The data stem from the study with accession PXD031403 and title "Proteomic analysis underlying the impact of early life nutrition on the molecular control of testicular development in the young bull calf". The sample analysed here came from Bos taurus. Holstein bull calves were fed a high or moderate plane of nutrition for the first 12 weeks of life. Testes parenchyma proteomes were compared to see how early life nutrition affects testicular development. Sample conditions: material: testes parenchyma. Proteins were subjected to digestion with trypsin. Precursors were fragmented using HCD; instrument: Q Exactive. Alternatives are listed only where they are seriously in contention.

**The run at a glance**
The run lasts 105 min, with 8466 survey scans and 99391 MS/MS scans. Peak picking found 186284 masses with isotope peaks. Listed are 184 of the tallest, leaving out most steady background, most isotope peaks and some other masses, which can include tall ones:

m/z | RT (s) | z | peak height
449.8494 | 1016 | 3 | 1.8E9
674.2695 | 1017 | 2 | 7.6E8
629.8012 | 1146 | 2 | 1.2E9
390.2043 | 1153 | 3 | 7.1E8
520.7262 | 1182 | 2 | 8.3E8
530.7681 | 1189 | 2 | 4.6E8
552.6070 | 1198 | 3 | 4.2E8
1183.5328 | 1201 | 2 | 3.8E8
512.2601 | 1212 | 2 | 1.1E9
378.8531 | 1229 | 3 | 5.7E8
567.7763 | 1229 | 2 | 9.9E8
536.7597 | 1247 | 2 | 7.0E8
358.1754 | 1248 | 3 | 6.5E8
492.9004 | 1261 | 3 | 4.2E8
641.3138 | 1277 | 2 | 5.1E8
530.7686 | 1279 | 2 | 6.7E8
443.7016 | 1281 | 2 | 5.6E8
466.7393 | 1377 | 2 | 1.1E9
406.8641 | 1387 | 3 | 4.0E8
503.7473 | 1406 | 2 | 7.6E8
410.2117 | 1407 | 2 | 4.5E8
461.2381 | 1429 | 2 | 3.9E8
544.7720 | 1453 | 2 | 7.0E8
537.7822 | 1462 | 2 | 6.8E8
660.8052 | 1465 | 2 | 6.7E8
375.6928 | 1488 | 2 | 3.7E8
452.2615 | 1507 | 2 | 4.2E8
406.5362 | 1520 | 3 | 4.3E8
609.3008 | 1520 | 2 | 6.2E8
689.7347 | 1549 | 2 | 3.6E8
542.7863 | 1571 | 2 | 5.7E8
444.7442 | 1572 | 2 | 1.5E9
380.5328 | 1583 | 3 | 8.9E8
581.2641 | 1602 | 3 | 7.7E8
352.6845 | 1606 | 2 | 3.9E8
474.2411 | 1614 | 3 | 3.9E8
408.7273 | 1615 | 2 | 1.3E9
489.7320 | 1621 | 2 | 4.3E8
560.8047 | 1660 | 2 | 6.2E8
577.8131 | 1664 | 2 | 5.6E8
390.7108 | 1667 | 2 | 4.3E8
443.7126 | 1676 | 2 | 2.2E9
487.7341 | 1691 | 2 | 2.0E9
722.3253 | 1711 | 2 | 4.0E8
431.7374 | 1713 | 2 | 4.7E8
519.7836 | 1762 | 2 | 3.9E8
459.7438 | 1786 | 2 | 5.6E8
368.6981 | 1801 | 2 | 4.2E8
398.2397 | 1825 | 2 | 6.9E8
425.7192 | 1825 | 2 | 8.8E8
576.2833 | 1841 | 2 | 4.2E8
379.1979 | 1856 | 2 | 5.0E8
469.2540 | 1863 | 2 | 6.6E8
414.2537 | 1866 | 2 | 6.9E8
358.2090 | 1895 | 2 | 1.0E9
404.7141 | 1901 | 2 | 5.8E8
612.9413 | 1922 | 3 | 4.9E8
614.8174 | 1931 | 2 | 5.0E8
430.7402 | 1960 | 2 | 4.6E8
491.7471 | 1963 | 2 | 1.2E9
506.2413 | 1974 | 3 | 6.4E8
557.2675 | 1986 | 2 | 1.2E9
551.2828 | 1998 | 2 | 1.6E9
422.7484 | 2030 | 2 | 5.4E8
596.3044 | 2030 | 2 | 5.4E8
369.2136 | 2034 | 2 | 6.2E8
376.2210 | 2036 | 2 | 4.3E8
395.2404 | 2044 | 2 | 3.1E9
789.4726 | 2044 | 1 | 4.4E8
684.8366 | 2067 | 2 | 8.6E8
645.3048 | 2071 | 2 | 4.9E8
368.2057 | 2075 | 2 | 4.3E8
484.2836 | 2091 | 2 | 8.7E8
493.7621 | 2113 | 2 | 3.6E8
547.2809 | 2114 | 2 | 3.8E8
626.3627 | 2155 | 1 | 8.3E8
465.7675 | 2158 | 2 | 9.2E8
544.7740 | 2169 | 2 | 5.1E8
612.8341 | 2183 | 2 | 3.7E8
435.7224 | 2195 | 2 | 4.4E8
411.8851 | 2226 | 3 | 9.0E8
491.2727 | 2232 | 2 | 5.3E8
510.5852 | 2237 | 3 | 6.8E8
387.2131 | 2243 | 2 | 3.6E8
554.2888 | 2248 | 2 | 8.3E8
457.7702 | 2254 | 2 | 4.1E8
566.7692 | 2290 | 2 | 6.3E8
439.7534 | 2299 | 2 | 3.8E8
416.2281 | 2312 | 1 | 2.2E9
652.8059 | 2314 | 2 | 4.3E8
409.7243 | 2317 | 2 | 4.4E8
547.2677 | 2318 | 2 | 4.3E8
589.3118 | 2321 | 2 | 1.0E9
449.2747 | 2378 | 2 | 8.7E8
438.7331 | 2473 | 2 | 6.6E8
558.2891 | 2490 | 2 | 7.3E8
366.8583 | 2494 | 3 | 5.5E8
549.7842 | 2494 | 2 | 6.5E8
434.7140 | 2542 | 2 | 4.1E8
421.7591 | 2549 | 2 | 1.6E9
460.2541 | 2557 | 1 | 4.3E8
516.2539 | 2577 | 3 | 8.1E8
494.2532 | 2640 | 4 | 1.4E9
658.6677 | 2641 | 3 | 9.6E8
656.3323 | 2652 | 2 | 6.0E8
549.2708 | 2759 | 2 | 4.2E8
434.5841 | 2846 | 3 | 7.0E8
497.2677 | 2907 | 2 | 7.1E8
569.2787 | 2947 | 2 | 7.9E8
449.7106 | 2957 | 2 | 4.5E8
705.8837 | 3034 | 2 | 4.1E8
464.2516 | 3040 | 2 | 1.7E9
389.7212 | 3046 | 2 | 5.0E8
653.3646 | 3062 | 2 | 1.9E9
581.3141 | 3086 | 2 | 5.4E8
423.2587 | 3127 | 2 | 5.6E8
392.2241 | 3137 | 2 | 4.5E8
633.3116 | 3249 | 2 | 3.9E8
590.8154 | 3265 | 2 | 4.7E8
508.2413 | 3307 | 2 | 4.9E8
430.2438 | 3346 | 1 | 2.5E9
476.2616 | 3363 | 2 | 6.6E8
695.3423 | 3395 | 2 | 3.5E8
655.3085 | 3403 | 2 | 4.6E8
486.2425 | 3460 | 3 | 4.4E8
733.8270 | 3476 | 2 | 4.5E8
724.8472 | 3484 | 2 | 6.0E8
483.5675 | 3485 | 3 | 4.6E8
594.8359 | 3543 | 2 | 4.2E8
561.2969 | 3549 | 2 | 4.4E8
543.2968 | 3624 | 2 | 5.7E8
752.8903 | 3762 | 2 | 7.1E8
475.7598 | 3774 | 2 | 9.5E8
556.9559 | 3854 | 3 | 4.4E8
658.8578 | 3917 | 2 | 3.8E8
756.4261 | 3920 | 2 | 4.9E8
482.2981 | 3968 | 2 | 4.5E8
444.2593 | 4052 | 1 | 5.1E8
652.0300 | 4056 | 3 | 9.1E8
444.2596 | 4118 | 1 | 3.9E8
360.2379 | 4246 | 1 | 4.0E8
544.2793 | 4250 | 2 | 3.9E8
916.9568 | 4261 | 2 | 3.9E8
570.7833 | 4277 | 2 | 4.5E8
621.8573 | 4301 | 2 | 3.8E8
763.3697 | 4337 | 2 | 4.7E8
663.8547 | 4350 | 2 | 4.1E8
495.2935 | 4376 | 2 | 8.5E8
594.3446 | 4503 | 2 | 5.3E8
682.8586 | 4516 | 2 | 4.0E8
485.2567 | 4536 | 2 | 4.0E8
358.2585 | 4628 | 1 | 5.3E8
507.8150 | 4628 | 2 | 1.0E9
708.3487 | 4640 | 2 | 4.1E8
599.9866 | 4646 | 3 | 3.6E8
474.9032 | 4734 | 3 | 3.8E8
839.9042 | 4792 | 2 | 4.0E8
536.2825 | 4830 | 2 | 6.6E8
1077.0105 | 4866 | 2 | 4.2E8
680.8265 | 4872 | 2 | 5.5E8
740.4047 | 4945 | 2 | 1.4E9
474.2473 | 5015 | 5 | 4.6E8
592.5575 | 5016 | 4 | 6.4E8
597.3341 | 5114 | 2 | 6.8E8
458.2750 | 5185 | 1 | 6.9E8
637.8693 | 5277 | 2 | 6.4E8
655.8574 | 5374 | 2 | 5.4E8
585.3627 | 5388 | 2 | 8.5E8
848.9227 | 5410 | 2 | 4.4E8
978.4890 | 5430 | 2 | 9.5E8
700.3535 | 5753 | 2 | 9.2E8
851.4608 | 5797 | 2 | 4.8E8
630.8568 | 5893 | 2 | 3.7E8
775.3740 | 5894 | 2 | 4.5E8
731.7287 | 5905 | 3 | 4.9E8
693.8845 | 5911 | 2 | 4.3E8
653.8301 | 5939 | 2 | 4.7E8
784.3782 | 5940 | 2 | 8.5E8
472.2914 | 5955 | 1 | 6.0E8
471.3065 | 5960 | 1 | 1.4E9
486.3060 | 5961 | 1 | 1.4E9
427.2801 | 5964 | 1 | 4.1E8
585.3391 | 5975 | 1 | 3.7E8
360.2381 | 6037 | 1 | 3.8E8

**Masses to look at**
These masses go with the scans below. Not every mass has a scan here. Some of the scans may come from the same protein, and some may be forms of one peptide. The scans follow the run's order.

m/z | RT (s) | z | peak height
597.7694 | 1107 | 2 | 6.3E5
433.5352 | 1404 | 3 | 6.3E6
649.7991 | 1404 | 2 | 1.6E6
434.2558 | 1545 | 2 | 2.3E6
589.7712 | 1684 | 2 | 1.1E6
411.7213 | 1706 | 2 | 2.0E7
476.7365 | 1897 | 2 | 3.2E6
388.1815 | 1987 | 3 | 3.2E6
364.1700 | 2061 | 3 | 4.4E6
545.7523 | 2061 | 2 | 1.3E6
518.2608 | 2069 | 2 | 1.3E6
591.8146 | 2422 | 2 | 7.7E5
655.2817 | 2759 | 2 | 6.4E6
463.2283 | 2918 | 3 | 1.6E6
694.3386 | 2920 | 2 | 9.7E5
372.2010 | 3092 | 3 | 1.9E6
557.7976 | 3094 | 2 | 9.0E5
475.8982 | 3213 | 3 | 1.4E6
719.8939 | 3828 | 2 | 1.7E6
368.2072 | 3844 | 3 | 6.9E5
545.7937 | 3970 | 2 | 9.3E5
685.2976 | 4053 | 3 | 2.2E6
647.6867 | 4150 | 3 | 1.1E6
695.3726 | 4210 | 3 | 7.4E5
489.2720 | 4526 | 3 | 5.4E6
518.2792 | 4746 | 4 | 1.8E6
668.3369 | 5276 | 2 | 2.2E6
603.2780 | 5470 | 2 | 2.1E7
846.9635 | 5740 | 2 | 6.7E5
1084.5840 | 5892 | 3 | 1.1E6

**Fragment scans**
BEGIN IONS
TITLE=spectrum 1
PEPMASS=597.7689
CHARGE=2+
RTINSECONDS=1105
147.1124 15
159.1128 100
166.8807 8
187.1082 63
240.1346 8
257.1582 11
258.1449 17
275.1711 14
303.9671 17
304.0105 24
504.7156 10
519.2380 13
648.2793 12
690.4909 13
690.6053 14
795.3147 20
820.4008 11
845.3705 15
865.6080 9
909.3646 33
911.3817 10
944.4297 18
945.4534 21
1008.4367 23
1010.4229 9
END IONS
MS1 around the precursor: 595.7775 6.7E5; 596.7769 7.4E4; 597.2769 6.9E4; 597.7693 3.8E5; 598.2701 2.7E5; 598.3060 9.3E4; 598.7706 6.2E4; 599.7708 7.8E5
Marked peaks: y1 +K at 147.1124; y2 +Q at 275.1711; y4 +ED at 519.2380; y5 +E at 648.2793; y6 +M(ox) at 795.3147; y7 +N at 909.3646; y8 +V at 1008.4367; y8²⁺ at 504.7156; b2 +SV at 187.1082; y2-H2O at 257.1582; y2-NH3 at 258.1449; y8-CH4SO at 944.4297; a2 at 159.1128
Proposed sequence: SVVNM(ox)EEDQK
Assignment confidence: 99%
Protein: Alpha-mannosidase (MAN2A1, F1N7T2)

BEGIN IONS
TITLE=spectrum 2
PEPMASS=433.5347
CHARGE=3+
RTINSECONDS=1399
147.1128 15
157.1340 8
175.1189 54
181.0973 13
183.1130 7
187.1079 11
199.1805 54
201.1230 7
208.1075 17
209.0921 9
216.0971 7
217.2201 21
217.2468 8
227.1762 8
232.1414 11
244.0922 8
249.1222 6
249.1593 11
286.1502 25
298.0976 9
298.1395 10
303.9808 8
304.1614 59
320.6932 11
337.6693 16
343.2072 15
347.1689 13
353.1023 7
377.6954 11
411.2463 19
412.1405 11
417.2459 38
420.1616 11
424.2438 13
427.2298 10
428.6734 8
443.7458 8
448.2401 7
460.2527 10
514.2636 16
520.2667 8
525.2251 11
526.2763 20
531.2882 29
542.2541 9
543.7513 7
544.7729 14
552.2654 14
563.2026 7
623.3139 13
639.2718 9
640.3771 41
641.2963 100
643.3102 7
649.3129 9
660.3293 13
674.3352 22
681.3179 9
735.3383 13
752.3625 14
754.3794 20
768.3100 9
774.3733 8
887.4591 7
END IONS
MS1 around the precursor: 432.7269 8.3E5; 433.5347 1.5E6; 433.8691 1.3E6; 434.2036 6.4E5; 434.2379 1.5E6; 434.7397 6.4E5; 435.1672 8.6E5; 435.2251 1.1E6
Marked peaks: y1 +R at 175.1189; y2 +E at 304.1614; y3 +I at 417.2459; y4 +N at 531.2882; y5 +E at 660.3293; y6 +N at 774.3733; y7 +L at 887.4591; b3 +NC(cam)H at 412.1405; b4 +L at 525.2251; b5 +N at 639.2718; b6 +E at 768.3100; y2-H2O at 286.1502; y4-NH3 at 514.2636; y5-NH3 at 643.3102
Proposed sequence: NC(cam)HLNENIER
Assignment confidence: 99%
Protein: Isopentenyl-diphosphate Delta-isomerase 1 (IDI1, Q1LZ95)
Likely co-fragmented peptide: LIDDVHR, charge 2, m/z 434.24; its peaks: b2 at 227.1762; y3 at 411.2463; y4 at 526.2763; y5 at 641.2963; y6 at 754.3794

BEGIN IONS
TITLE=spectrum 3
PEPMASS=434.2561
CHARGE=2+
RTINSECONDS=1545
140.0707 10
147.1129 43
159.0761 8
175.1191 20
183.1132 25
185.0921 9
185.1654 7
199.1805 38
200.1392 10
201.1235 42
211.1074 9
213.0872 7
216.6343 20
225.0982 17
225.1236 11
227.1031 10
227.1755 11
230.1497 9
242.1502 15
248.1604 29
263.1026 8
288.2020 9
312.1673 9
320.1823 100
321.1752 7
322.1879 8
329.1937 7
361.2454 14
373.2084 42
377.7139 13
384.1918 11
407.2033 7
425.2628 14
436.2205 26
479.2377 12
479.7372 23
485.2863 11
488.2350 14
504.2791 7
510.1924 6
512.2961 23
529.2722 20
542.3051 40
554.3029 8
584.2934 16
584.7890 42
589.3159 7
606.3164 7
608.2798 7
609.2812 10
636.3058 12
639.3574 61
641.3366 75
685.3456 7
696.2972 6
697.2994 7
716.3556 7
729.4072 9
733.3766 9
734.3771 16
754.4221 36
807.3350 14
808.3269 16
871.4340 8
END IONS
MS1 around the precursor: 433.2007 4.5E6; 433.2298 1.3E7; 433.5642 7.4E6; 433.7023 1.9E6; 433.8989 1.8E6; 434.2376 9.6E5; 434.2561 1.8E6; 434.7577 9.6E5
Marked peaks: y1 +R at 175.1191; y2 +L at 288.2020; y3 +H at 425.2628; y4 +S at 512.2961; y5 +E at 641.3366; y5²⁺ at 321.1752; y6 +L at 754.4221; y6²⁺ at 377.7139; b2 +IL at 227.1755; y5-H2O²⁺ at 312.1673; a2 at 199.1805
Proposed sequence: ILESHLR
Assignment confidence: 99%
Protein: Alpha-mannosidase (MAN2A1, F1N7T2)
Likely co-fragmented peptide: EVPGGVGPR, charge 2, m/z 434.24; its peaks: y3 at 329.1937; y5 at 485.2863; y6 at 542.3051; y7 at 639.3574

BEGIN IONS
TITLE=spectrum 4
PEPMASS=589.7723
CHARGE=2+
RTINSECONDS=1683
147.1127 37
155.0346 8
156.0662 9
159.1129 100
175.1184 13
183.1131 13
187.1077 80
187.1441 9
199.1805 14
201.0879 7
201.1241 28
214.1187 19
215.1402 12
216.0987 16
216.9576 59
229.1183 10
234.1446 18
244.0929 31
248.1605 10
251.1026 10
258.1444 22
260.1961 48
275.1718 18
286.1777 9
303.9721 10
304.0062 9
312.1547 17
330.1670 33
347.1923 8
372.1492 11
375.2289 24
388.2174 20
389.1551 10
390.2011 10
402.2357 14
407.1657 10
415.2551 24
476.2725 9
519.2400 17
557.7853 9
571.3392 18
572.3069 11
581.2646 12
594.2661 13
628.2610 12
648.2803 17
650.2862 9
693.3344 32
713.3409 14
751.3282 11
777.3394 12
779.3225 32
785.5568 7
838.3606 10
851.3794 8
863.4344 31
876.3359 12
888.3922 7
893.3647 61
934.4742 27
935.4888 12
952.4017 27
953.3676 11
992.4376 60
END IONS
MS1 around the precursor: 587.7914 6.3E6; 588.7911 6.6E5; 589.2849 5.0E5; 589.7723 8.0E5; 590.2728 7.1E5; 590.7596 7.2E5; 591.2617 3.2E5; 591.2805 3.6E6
Compared with scan 1, the neutral mass is about 15.99 Da lighter. Shared peaks include scan 1's b2, y1, y2, y4 and y5. Shifted by that mass: scan 1's y6 to 779.3225, y7 to 893.3647, y8 to 992.4376.
Marked peaks: y1 +K at 147.1127; y2 +Q at 275.1718; y3 +D at 390.2011; y4 +E at 519.2400; y5 +E at 648.2803; y6 +M at 779.3225; y7 +N at 893.3647; y8 +V at 992.4376; b2 +SV at 187.1077; b3 +V at 286.1777; y2-NH3 at 258.1444; y7-NH3 at 876.3359; a2 at 159.1129; parent-NH3²⁺ at 581.2646
Proposed sequence: SVVNMEEDQK
Assignment confidence: 99%
Protein: Alpha-mannosidase (MAN2A1, F1N7T2)
Likely co-fragmented peptide: NEAGIVSC(cam)TAR, charge 2, m/z 589.29; its peaks: y1 at 175.1184; b2 at 244.0929; b4 at 372.1492; y5 at 594.2661; y6 at 693.3344; y8 at 863.4344; y9 at 934.4742

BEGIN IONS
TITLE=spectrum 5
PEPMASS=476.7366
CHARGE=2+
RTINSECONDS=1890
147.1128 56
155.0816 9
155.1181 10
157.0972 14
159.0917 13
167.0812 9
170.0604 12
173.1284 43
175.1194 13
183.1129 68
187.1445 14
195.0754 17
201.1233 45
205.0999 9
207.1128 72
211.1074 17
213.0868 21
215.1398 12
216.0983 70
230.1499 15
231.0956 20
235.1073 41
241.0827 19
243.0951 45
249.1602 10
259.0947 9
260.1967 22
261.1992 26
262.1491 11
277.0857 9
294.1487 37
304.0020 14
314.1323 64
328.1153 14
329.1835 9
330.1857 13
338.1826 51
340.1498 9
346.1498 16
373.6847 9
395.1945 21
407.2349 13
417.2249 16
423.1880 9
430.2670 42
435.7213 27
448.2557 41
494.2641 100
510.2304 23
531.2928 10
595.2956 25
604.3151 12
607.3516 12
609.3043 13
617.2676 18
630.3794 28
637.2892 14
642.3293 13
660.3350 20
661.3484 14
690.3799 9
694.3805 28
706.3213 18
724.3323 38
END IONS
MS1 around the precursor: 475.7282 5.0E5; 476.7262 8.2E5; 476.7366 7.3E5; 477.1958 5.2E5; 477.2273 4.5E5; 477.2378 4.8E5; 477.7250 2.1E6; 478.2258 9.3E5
Marked peaks: y1 +K at 147.1128; y2 +M(ox) at 294.1487; y3 +L at 407.2349; y4 +S at 494.2641; y5 +I at 607.3516; y6 +S at 694.3805; b2 +EE at 259.0947; y2-CH4SO at 230.1499; y4-CH4SO at 430.2670; y6-CH4SO at 630.3794; b2-H2O at 241.0827; b3-H2O at 328.1153; a2 at 231.0956
Proposed sequence: EESISLM(ox)K
Assignment confidence: 99%
Protein: Structural maintenance of chromosomes protein 3 (SMC3, O97594)

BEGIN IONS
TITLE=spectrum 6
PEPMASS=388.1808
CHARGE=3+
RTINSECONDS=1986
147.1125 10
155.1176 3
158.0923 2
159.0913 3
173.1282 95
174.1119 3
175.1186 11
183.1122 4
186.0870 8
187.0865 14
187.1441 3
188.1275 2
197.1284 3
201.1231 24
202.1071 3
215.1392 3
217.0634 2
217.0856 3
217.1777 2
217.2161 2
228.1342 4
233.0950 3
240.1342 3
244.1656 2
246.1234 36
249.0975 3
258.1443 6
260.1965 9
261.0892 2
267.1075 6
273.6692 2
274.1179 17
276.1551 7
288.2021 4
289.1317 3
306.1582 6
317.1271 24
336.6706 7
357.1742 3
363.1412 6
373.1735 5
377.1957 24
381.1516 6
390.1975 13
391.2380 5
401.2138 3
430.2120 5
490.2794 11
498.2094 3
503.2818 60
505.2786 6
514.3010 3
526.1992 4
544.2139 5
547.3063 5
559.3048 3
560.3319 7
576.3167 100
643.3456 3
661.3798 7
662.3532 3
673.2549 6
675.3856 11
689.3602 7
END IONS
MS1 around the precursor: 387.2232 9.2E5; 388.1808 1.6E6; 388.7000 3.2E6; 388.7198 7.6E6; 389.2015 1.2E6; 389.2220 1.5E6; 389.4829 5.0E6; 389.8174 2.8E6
Marked peaks: y1 +R at 175.1186; y2 +M at 306.1582; y3 +A at 377.1957; y4 +I at 490.2794; b2 +EH at 267.1075; b3 +N at 381.1516; b4 +Y at 544.2139; b5 +E at 673.2549; y1-NH3 at 158.0923; y2-NH3 at 289.1317; b2-H2O at 249.0975; b3-H2O at 363.1412; b4-H2O at 526.1992
Proposed sequence: EHNYEIAMR
Assignment confidence: 90%
Protein: Alpha-mannosidase (MAN2A1, F1N7T2)
Likely co-fragmented peptide: TVANMIK, charge 2, m/z 388.72; its peaks: y1 at 147.1125; b2 at 201.1231; y2 at 260.1965; y3 at 391.2380; y4 at 505.2786; y5 at 576.3167; y6 at 675.3856

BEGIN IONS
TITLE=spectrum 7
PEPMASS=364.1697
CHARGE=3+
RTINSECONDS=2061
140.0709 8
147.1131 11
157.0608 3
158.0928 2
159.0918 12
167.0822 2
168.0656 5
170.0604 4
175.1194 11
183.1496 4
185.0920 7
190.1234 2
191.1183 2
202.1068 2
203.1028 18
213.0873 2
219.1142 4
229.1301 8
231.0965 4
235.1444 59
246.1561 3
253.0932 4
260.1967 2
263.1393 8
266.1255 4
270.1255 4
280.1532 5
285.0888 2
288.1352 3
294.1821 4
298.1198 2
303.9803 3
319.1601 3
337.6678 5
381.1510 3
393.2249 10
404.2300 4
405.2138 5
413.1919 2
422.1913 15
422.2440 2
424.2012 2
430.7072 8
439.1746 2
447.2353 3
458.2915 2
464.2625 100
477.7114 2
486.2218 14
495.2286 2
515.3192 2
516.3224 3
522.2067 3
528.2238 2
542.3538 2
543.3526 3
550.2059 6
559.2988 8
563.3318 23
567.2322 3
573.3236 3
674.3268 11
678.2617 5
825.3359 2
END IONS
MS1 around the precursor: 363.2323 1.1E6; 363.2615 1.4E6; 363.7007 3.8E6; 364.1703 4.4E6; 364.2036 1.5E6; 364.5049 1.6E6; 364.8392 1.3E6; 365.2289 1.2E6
Marked peaks: y1 +K at 147.1131; y2 +F at 294.1821; y3 +Q at 422.2440; y4 +H at 559.2988; y4²⁺ at 280.1532; y5 +D at 674.3268; y5²⁺ at 337.6678; y6²⁺ +W at 430.7072; y7²⁺ +E at 495.2286; b2 +TE at 231.0965; y3-H2O at 404.2300; y3-NH3 at 405.2138; y6-NH3²⁺ at 422.1913; y7-H2O²⁺ at 486.2218; b2-H2O at 213.0873; a2 at 203.1028; internal DHQ at 381.1510; internal HQF at 413.1919; internal WDH at 439.1746; internal DHQF at 528.2238; internal WDHQ at 567.2322; imm W at 159.0918
Proposed sequence: TEWDHQFK
Assignment confidence: 99%
Protein: Alpha-mannosidase (MAN2A1, F1N7T2)

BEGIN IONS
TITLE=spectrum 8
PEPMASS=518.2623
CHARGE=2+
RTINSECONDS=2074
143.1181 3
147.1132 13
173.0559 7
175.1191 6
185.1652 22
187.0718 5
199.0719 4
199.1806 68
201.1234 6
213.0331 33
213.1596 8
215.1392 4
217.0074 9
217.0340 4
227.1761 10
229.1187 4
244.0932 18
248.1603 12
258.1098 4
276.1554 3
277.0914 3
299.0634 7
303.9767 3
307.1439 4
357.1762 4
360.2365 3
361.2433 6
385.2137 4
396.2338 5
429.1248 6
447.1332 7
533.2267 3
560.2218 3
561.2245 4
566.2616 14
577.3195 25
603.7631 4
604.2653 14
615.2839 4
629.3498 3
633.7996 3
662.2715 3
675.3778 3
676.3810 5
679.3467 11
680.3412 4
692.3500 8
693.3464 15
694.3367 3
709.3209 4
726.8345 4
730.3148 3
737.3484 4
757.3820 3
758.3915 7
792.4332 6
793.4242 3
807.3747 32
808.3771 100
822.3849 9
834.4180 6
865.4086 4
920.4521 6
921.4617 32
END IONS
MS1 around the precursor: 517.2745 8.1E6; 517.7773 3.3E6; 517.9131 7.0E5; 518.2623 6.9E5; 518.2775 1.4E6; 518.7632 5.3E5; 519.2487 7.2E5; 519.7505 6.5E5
Marked peaks: y1 +K at 147.1132; y2 +C(cam) at 307.1439; y5 +GTT at 566.2616; y6 +L at 679.3467; y7 +L at 792.4332; b2 +DG at 173.0559; b3 +A at 244.0932; b4 +L at 357.1762
Proposed sequence: DGALLGTTC(cam)K
Assignment confidence: 90%
Protein: Coronin-7 (CORO7, Q0V8F1)

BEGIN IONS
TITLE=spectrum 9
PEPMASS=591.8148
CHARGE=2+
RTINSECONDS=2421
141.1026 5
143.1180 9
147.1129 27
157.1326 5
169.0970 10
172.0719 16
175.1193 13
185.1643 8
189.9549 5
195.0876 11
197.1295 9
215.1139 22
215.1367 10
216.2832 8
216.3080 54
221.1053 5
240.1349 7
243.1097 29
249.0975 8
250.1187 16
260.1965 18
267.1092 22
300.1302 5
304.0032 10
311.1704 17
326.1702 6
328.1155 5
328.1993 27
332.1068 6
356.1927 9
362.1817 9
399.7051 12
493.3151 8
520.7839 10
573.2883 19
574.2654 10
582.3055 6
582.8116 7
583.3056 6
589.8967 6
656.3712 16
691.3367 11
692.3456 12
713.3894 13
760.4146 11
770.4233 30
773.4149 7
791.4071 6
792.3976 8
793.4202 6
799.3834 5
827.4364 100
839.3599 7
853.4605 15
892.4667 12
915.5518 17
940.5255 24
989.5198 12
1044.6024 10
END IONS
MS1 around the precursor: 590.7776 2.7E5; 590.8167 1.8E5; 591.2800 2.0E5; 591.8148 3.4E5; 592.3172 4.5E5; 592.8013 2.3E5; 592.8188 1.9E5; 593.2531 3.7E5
Marked peaks: y1 +R at 175.1193; y6 at 656.3712; y7 +G at 713.3894; y8 +G at 770.4233; y9 +G at 827.4364; y10 +L at 940.5255; b3 +GGG at 172.0719; b4 +A at 243.1097; b5 +L at 356.1927; a4 at 215.1139; a5 at 328.1993; parent-H2O²⁺ at 582.8116; parent-NH3²⁺ at 583.3056
Proposed sequence: GGGALGGGPALAER
Assignment confidence: 99%
Protein: Mitotic-spindle organizing protein 2 (MZT2, A5PJV8)

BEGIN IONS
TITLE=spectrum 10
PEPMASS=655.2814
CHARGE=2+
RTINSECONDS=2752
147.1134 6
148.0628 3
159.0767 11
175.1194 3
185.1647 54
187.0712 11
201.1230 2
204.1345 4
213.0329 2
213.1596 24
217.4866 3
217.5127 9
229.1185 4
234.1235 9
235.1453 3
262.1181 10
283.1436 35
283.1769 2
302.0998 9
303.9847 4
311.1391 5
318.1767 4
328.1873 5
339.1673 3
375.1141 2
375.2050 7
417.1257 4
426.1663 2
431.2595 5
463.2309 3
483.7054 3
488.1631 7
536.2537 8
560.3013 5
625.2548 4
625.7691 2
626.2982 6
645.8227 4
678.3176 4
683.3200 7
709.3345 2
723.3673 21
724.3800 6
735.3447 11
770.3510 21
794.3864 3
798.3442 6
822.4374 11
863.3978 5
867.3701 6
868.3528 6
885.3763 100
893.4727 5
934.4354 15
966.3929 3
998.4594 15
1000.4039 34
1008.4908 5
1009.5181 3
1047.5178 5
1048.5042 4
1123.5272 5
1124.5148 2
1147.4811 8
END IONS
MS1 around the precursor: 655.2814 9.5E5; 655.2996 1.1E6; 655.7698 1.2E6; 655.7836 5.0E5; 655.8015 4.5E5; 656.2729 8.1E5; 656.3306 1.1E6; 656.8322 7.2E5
Marked peaks: y1 +K at 147.1134; y4 +NMA at 463.2309; y5 +Y at 626.2982; y7 +GD at 798.3442; y8 +S at 885.3763; b2 +YF at 311.1391; y2-NH3 at 201.1230; y8-H2O at 867.3701; y8-NH3 at 868.3528; a2 at 283.1436
Proposed sequence: YFNSGDYNMAK
Assignment confidence: 99%
Protein: cAMP-regulated phosphoprotein 19 (LOC112445950, A0A3Q1NDP8)
Likely co-fragmented peptide: NFIAQGPYENR, charge 2, m/z 654.82; its peaks: y1 at 175.1194; b2 at 262.1181; b3 at 375.2050; y5 at 678.3176; y6 at 735.3447; y7 at 863.3978; y8 at 934.4354; y9 at 1047.5178

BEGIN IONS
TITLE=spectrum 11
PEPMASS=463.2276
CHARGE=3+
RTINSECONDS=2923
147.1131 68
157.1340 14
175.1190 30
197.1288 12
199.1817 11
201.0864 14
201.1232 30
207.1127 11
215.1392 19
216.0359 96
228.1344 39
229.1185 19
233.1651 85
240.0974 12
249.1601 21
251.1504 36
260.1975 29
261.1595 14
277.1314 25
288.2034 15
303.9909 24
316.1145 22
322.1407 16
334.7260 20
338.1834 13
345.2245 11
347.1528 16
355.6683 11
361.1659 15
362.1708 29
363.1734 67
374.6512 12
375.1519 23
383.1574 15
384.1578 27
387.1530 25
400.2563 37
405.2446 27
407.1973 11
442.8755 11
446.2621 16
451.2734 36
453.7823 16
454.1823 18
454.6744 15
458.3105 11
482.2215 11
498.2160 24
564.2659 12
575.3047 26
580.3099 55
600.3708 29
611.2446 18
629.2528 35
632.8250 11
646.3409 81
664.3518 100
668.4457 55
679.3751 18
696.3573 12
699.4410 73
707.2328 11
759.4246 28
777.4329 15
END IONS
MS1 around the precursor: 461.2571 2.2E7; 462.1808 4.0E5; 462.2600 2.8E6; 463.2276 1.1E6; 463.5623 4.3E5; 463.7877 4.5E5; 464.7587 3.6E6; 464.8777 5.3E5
Marked peaks: y1 +K at 147.1131; y2 +I at 260.1975; y4 +DA at 446.2621; y5 +E at 575.3047; y6 +A at 646.3409; y7 +L at 759.4246; b2 +LH at 251.1504; b4 +C(cam)S at 498.2160; b5 +M at 629.2528; b5-H2O at 611.2446; internal AED at 316.1145; internal AEDA at 387.1530
Proposed sequence: LHC(cam)SMLAEDAIK
Assignment confidence: 99%
Protein: Iron-sulfur cluster assembly enzyme ISCU (ISCU, A0AAA9SIA1)

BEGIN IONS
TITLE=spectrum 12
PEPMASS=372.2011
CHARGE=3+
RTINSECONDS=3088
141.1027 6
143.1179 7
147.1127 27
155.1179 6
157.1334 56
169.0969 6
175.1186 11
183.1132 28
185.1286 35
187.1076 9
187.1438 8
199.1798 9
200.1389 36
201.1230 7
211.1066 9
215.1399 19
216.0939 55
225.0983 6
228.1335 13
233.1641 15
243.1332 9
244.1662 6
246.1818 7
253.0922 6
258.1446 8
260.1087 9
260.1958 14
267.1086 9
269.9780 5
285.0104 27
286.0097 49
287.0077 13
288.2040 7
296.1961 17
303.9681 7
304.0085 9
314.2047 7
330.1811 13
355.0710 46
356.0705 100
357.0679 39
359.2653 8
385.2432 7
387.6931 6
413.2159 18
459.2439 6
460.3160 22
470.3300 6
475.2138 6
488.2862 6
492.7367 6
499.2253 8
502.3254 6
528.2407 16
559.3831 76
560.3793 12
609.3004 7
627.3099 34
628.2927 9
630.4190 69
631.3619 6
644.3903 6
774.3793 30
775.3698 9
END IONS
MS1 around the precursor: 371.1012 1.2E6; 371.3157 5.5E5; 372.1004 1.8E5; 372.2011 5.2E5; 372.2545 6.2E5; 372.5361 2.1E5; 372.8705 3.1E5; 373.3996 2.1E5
Marked peaks: y1 +K at 147.1127; y3 +HE at 413.2159; y4 +D at 528.2407; y5 +V at 627.3099; y6 +F at 774.3793; y6²⁺ at 387.6931; b2 +LN at 228.1335; b4 +LF at 488.2862; y2-H2O at 258.1446; y5-H2O at 609.3004; b2-NH3 at 211.1066; a2 at 200.1389
Proposed sequence: LNLFVDHEK
Assignment confidence: 99%
Protein: Isopentenyl-diphosphate Delta-isomerase 1 (IDI1, Q1LZ95)

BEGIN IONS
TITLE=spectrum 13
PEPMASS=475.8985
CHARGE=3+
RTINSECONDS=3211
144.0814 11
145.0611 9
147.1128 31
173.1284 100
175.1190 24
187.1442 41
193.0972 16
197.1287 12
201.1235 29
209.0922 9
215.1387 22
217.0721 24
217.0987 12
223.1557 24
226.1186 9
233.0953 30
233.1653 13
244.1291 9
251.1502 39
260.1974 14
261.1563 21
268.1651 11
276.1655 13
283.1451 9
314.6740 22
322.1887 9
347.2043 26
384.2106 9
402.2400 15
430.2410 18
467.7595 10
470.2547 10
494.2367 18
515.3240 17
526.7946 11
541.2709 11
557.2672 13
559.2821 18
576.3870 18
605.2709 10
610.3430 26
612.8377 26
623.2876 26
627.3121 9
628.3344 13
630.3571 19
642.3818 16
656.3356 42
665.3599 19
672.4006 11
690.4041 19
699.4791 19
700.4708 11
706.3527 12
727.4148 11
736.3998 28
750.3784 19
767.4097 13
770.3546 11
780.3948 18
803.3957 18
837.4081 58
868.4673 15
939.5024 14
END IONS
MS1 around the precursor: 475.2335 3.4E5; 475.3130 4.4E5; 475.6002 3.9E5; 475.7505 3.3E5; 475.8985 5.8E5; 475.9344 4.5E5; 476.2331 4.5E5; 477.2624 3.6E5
Marked peaks: y1 +R at 175.1190; y2 +T at 276.1655; y3 +A at 347.2043; y4 +M(ox) at 494.2367; y5 +E at 623.2876; y6 +F at 770.3546; y10²⁺ at 627.3121; b5 at 557.2672; b6 +V at 656.3356; b7 +F at 803.3957; y4-CH4SO at 430.2410; y5-CH4SO at 559.2821; y5-H2O at 605.2709; y6-CH4SO at 706.3527; a2 at 145.0611; a3 at 244.1291
Proposed sequence: DGVREVFEM(ox)ATR
Assignment confidence: 99%
Protein: Transforming protein RhoA (RHOA, P61585)
Likely co-fragmented peptide: TVATIATHDLGAVR, charge 3, m/z 475.60; its peaks: b2 at 201.1235; y6 at 630.3571; y7 at 767.4097; y8 at 868.4673; y9 at 939.5024

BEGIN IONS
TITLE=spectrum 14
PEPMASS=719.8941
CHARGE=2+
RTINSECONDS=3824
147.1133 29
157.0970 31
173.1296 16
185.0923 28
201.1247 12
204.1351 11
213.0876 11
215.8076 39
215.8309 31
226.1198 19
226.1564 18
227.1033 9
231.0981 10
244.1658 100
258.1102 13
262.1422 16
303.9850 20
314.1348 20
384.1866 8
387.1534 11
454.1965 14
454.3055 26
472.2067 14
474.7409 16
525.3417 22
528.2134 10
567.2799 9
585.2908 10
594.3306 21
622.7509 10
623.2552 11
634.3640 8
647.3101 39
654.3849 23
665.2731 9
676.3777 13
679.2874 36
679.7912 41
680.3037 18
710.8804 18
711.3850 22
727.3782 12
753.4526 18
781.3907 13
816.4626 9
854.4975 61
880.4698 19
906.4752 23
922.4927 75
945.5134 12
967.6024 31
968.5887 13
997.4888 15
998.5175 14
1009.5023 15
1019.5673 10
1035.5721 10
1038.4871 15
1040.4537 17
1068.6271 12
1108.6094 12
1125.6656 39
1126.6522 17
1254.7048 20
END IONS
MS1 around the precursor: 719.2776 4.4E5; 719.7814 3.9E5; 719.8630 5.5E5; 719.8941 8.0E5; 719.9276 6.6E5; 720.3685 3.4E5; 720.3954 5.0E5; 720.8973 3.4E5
Marked peaks: y1 +K at 147.1133; y2 +P at 244.1658; y4 +PL at 454.3055; y5 +A at 525.3417; y6 +E at 654.3849; y7 +V at 753.4526; y8 +T at 854.4975; y10 +TL at 1068.6271; y11 +G at 1125.6656; y12 +E at 1254.7048; y13²⁺ +P at 676.3777; b2 +SP at 185.0923; b3 +E at 314.1348; b5 +GT at 472.2067; b6 +L at 585.2908; y2-H2O at 226.1564; b5-H2O at 454.1965; b6-H2O at 567.2799; a2 at 157.0970; parent-H2O²⁺ at 710.8804; parent-NH3²⁺ at 711.3850; internal TV-CO at 173.1296; internal TV at 201.1247; internal PE at 227.1033
Proposed sequence: SPEGTLTVEAPLPK
Assignment confidence: 99%
Protein: Heat shock protein beta-1 (HSPB1, Q3T149)

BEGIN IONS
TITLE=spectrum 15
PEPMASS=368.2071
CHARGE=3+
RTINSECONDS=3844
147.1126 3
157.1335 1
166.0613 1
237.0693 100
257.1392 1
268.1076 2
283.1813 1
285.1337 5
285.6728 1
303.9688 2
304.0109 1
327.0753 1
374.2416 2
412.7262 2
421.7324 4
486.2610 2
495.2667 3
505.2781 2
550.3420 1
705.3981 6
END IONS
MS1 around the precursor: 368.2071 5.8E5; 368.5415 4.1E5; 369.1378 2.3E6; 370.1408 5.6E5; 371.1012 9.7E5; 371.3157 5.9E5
Marked peaks: y1 +K at 147.1126; y3 +NL at 374.2416; y4 +M at 505.2781; y6 +SL at 705.3981; y7²⁺ +H at 421.7324; y8²⁺ +F at 495.2667; y7-H2O²⁺ at 412.7262; y8-H2O²⁺ at 486.2610
Proposed sequence: LFHSLMNLK
Assignment confidence: 99%
Protein: Alpha-mannosidase (MAN2A1, F1N7T2)

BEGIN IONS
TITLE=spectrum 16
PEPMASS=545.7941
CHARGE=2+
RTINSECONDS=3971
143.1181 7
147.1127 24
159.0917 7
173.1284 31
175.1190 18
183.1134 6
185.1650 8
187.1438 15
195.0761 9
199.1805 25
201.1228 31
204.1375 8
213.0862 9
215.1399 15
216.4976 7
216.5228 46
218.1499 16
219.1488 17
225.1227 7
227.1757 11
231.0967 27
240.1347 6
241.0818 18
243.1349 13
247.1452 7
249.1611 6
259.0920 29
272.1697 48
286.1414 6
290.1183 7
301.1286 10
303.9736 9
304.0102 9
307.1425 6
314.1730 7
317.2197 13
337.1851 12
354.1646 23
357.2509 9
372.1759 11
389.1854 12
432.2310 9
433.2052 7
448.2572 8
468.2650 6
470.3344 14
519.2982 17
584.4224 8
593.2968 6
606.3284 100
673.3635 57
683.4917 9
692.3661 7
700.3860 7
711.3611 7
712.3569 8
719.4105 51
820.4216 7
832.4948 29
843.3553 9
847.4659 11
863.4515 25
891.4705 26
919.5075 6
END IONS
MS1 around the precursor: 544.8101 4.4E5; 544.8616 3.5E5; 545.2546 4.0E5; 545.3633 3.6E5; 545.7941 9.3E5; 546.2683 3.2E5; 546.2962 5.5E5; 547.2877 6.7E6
Marked peaks: y1 +K at 147.1127; y2 +A at 218.1499; y3 +V at 317.2197; y4 +M at 448.2572; y5 +A at 519.2982; y6 +S at 606.3284; y7 +L at 719.4105; y8 +L at 832.4948; b2 +EE at 259.0920; b3 +L at 372.1759; y2-NH3 at 201.1228; b2-H2O at 241.0818; b3-H2O at 354.1646; a2 at 231.0967; internal SAM at 290.1183; internal SAMV at 389.1854
Proposed sequence: EELLSAMVAK
Assignment confidence: 99%
Protein: Coronin-7 (CORO7, Q0V8F1)

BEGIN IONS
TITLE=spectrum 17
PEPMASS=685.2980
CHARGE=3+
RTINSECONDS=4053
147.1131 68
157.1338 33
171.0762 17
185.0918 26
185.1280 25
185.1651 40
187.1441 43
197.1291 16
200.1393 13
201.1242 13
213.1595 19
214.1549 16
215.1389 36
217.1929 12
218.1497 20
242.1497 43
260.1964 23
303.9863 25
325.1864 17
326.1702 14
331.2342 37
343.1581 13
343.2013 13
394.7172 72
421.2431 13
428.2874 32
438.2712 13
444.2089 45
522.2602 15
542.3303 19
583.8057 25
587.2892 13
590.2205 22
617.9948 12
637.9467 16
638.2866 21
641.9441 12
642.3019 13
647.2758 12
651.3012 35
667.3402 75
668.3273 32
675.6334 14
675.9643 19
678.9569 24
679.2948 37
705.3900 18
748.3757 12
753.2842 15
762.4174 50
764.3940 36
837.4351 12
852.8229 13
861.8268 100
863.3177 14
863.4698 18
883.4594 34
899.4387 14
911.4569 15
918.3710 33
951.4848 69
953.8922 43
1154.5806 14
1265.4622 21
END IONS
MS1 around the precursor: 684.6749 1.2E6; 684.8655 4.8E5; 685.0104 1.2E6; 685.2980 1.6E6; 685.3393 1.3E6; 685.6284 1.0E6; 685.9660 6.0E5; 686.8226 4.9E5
Marked peaks: y1 +K at 147.1131; y2 +L at 260.1964; y4 +M(ox)D at 522.2602; y5 +E at 651.3012; y6 +L at 764.3940; y7 +F at 911.4569; b5 at 590.2205; b6 +Y at 753.2842; y11-H2O²⁺ at 642.3019; parent-H2O³⁺ at 679.2948
Proposed sequence: HSYDSYSSDTFLEM(ox)DLK
Assignment confidence: 99%
Protein: Alpha-mannosidase (MAN2A1, F1N7T2)

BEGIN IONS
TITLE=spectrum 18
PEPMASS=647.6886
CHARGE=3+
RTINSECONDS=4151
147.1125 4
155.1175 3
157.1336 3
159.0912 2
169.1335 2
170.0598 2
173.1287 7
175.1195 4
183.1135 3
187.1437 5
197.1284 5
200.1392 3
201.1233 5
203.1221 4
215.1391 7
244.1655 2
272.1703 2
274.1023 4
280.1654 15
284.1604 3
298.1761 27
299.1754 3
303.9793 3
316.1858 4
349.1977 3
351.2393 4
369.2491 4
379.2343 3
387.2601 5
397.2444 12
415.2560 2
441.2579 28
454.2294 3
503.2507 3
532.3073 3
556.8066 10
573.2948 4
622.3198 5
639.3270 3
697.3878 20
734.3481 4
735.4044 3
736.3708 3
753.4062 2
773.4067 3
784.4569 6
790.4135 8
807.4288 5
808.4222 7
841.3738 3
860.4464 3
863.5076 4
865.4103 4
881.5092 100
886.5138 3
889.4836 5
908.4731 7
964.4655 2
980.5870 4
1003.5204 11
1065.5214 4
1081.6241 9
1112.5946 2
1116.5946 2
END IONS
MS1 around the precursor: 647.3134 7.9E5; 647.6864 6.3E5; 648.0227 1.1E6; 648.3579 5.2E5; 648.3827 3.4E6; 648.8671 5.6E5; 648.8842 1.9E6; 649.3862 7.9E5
Marked peaks: y1 +K at 147.1125; y2 +P at 244.1655; y6 at 697.3878; y6²⁺ at 349.1977; b6 at 790.4135; b7 +V at 889.4836; b8 +N at 1003.5204; b9 +I at 1116.5946; y7-H2O at 807.4288; y7-NH3 at 808.4222; a2 at 215.1391
Proposed sequence: EIRDLYVNIQPVQEPK
Assignment confidence: 90%
Protein: RNA 3'-terminal phosphate cyclase (RTCA, Q2HJ88)
Likely co-fragmented peptide: LTTVPPNIAELK, charge 2, m/z 648.38; its peaks: b3 at 316.1858; b4 at 415.2560; y7 at 784.4569; y8 at 881.5092; y10 at 1081.6241

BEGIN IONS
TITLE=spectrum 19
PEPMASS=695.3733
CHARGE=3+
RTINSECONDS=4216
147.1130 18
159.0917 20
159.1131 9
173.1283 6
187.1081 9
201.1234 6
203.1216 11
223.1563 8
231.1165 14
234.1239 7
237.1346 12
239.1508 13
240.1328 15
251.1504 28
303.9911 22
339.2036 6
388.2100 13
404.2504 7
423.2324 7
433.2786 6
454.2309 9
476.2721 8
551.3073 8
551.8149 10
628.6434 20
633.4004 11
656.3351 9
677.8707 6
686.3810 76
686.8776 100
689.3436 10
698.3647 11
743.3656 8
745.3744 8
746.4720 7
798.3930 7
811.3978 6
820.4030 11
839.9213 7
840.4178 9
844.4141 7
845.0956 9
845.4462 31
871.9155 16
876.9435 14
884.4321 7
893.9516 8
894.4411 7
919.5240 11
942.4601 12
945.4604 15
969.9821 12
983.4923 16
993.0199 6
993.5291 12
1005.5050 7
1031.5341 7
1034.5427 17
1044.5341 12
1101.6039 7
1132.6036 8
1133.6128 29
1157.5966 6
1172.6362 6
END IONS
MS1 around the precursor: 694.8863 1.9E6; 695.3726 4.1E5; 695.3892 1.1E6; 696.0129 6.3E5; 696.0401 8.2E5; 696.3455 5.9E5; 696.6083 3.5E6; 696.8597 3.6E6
Marked peaks: y1 +K at 147.1130; y3 +K(cam)T at 433.2786; y5 +TV at 633.4004; y6 +L at 746.4720; y9 +PEE at 1101.6039; y9²⁺ at 551.3073; y10 +A at 1172.6362; y17²⁺ at 993.0199; b2 +VS at 187.1081; b9 at 983.4923; y15-NH3²⁺ at 884.4321; b8-H2O at 894.4411; a2 at 159.1131; y17²⁺ M+1 at 993.5291
Proposed sequence: VSLDVNHFAPEELTVK(cam)TK
Assignment confidence: 40%
Protein: Heat shock protein beta-1 (HSPB1, Q3T149), if the peptide is right

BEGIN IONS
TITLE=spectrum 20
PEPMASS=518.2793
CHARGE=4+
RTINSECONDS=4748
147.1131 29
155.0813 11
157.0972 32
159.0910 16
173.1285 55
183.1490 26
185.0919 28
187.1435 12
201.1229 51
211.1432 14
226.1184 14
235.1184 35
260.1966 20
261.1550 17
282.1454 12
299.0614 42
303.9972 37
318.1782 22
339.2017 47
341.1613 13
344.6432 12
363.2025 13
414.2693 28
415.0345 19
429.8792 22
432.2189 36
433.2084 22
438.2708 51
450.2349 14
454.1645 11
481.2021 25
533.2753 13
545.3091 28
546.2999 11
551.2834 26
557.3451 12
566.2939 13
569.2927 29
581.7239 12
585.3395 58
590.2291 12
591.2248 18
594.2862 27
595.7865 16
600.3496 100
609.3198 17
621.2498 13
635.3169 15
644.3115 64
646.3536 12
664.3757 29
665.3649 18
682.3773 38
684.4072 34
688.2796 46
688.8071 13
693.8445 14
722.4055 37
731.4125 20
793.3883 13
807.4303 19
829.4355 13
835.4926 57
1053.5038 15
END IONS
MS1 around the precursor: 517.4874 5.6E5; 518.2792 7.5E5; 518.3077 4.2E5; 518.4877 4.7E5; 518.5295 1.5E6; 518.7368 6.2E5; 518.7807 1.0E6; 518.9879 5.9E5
Marked peaks: y1 +K at 147.1131; y2 +L at 260.1966; y5 +PGW at 600.3496; y9 at 1053.5038; y10²⁺ +H at 595.7865; y11²⁺ +P at 644.3115; y11³⁺ at 429.8792; y12²⁺ +V at 693.8445; b2 +PL at 211.1432; b3 +Q at 339.2017; b4 +V at 438.2708; b5 +F at 585.3395; b6 +V at 684.4072; y11-H2O²⁺ at 635.3169; a2 at 183.1490; a5 at 557.3451; internal PGW at 341.1613; internal SHND at 454.1645; internal PHSHND at 688.2796; imm W at 159.0910
Proposed sequence: PLQVFVVPHSHNDPGWLK
Assignment confidence: 99%
Protein: Alpha-mannosidase (MAN2A1, F1N7T2)

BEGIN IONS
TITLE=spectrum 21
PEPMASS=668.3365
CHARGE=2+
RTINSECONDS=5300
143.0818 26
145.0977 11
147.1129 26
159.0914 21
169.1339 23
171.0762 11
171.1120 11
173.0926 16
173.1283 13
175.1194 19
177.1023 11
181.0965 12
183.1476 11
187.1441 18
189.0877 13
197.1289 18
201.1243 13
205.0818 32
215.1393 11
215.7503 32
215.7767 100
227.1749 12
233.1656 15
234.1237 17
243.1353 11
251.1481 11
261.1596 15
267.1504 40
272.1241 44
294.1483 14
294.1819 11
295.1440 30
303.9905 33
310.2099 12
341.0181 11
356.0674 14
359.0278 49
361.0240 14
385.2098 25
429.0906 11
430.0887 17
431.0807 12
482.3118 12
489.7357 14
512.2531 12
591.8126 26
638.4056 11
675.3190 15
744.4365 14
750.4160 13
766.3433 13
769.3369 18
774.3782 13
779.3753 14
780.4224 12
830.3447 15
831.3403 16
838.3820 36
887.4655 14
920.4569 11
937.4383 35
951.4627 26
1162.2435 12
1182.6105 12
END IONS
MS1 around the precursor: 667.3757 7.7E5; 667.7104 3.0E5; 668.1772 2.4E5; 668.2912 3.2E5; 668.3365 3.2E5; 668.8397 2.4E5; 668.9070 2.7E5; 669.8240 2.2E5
Marked peaks: y1 +K at 147.1129; y2 +M(ox) at 294.1483; y4 +FA at 512.2531; y5 +Y at 675.3190; y6 +Y at 838.3820; y7 +L at 951.4627; b2 +AA at 143.0818; b3 +E at 272.1241; b4 +I at 385.2098; y6-CH4SO at 774.3782; y7-CH4SO at 887.4655
Proposed sequence: AAEILYYFAM(ox)K
Assignment confidence: 99%
Protein: Alpha-mannosidase (MAN2A1, F1N7T2)

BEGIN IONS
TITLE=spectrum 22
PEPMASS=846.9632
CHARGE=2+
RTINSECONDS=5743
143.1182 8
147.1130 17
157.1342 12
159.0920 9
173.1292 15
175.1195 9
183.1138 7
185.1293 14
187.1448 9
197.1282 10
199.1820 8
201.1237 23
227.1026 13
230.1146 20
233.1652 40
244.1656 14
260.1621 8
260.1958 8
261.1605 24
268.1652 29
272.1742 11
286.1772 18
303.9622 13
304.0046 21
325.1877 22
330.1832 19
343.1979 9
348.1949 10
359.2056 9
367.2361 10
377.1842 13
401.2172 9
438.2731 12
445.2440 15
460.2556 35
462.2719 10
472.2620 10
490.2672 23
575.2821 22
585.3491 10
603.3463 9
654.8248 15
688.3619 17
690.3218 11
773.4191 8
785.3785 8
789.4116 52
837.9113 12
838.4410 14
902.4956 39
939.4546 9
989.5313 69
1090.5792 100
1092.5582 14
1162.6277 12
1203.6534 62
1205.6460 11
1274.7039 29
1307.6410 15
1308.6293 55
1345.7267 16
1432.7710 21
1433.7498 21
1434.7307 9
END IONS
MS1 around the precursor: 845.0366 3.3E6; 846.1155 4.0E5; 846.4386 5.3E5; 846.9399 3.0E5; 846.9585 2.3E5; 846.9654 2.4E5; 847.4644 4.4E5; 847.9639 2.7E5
Marked peaks: y1 +R at 175.1195; y2 +P at 272.1742; y3 +S at 359.2056; y4 +T at 460.2556; y5 +D at 575.2821; y6 +L at 688.3619; y7 +T at 789.4116; y8 +L at 902.4956; y9 +S at 989.5313; y10 +T at 1090.5792; y11 +L at 1203.6534; y12 +A at 1274.7039; y13 +A at 1345.7267; y14 +S at 1432.7710; b2 +LF at 261.1605; b3 +S at 348.1949; b5 +AA at 490.2672; b6 +L at 603.3463; b3-H2O at 330.1832; b4-H2O at 401.2172; b5-H2O at 472.2620; b6-H2O at 585.3491; b8-H2O at 773.4191; a2 at 233.1652; a5 at 462.2719; parent-NH3²⁺ at 838.4410; internal AL-CO at 157.1342; internal SL-CO at 173.1292; internal SL-H2O at 183.1138; internal AL at 185.1293; internal SL at 201.1237; internal SAA at 230.1146; internal ALT-H2O at 268.1652; internal ALT at 286.1772; internal SAAL at 343.1979; internal FSAA at 377.1842
Proposed sequence: LFSAALTSLTLDTSPR
Assignment confidence: 99%
Protein: Coronin-7 (CORO7, Q0V8F1)

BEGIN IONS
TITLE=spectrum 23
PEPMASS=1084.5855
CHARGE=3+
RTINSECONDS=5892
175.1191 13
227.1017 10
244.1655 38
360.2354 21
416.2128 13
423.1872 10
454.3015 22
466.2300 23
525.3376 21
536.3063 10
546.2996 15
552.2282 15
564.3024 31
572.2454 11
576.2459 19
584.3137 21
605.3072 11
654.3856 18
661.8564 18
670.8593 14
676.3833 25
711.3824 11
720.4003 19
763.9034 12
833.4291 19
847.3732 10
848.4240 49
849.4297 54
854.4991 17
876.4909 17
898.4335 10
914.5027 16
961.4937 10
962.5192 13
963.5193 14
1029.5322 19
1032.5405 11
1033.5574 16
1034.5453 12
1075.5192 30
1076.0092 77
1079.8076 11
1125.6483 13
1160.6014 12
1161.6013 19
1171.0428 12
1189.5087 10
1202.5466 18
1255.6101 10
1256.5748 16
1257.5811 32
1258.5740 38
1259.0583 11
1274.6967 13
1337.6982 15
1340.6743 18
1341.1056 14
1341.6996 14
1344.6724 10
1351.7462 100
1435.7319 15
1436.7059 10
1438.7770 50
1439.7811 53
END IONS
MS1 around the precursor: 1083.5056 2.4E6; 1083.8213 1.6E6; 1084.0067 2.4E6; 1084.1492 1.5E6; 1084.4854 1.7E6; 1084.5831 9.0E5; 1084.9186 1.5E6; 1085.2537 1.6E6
Marked peaks: y2 +PK at 244.1655; y4 +PL at 454.3015; y5 +A at 525.3376; y6 +E at 654.3856; y8 +TV at 854.4991; y11 +GTL at 1125.6483; y13 +PE at 1351.7462; y13²⁺ at 676.3833; y14 +S at 1438.7770; b4 at 564.3024; b8 at 914.5027; b9 +D at 1029.5322; b12²⁺ +PTL at 670.8593; b13 +V at 1439.7811; b13²⁺ at 720.4003; b14²⁺ +S at 763.9034; y23-H2O²⁺ at 1160.6014; b4-H2O at 546.2996; b11-H2O²⁺ at 605.3072; b12-H2O²⁺ at 661.8564; b13-H2O²⁺ at 711.3824; a4 at 536.3063; internal PE at 227.1017; internal PPGVD at 466.2300
Proposed sequence: K(cm)YTLPPGVDPTLVSSSLSPEGTLTVEAPLPK
Assignment confidence: 35%
Protein: Heat shock protein beta-1 (HSPB1, Q3T149), if the peptide is right

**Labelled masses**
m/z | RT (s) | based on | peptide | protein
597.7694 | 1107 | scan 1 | SVVNM(ox)EEDQK | MAN2A1
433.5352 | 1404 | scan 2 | NC(cam)HLNENIER | IDI1
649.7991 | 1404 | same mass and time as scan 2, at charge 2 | NC(cam)HLNENIER | IDI1
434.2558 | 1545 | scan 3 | ILESHLR | MAN2A1
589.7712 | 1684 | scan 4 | SVVNMEEDQK | MAN2A1
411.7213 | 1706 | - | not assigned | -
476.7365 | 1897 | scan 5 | EESISLM(ox)K | SMC3
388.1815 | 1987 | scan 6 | EHNYEIAMR | MAN2A1
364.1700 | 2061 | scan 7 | TEWDHQFK | MAN2A1
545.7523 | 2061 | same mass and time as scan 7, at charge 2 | TEWDHQFK | MAN2A1
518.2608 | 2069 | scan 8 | DGALLGTTC(cam)K | CORO7
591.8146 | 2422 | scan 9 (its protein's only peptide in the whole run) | GGGALGGGPALAER | MZT2 (rests on one peptide)
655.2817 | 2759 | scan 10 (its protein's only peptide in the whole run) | YFNSGDYNMAK | cAMP-regulated phosphoprotein 19 (A0A3Q1NDP8) (rests on one peptide)
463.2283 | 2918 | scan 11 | LHC(cam)SMLAEDAIK | ISCU
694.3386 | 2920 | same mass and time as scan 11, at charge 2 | LHC(cam)SMLAEDAIK | ISCU
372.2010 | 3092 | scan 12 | LNLFVDHEK | IDI1
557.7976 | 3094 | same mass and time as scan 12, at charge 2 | LNLFVDHEK | IDI1
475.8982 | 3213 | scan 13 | DGVREVFEM(ox)ATR | RHOA
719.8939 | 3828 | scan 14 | SPEGTLTVEAPLPK | HSPB1
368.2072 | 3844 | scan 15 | LFHSLMNLK | MAN2A1
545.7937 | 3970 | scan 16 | EELLSAMVAK | CORO7
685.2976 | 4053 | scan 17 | HSYDSYSSDTFLEM(ox)DLK | MAN2A1
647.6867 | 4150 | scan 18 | EIRDLYVNIQPVQEPK | RTCA
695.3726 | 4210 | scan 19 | VSLDVNHFAPEELTVK(cam)TK (only a guess) | HSPB1, if the peptide is right
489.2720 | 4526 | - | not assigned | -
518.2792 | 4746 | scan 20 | PLQVFVVPHSHNDPGWLK | MAN2A1
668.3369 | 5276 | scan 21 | AAEILYYFAM(ox)K | MAN2A1
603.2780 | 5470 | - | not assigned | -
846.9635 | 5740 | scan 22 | LFSAALTSLTLDTSPR | CORO7
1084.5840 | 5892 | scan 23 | K(cm)YTLPPGVDPTLVSSSLSPEGTLTVEAPLPK (only a guess) | HSPB1, if the peptide is right

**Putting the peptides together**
- Scans 1, 3, 4, 6, 7, 15, 17, 20 and 21: 8 peptides of Alpha-mannosidase (MAN2A1, F1N7T2). These scans cover residues 166-183, 434-441, 521-538, 589-597, 613-629, 874-882 and 989-998 of its 1168 residues.
- Scans 2 and 12: 2 peptides of Isopentenyl-diphosphate Delta-isomerase 1 (IDI1, Q1LZ95). These scans cover residues 38-47 and 215-223 of its 227 residues.
- Scans 8, 16 and 22: 3 peptides of Coronin-7 (CORO7, Q0V8F1). These scans cover residues 179-188, 247-262 and 884-893 of its 915 residues.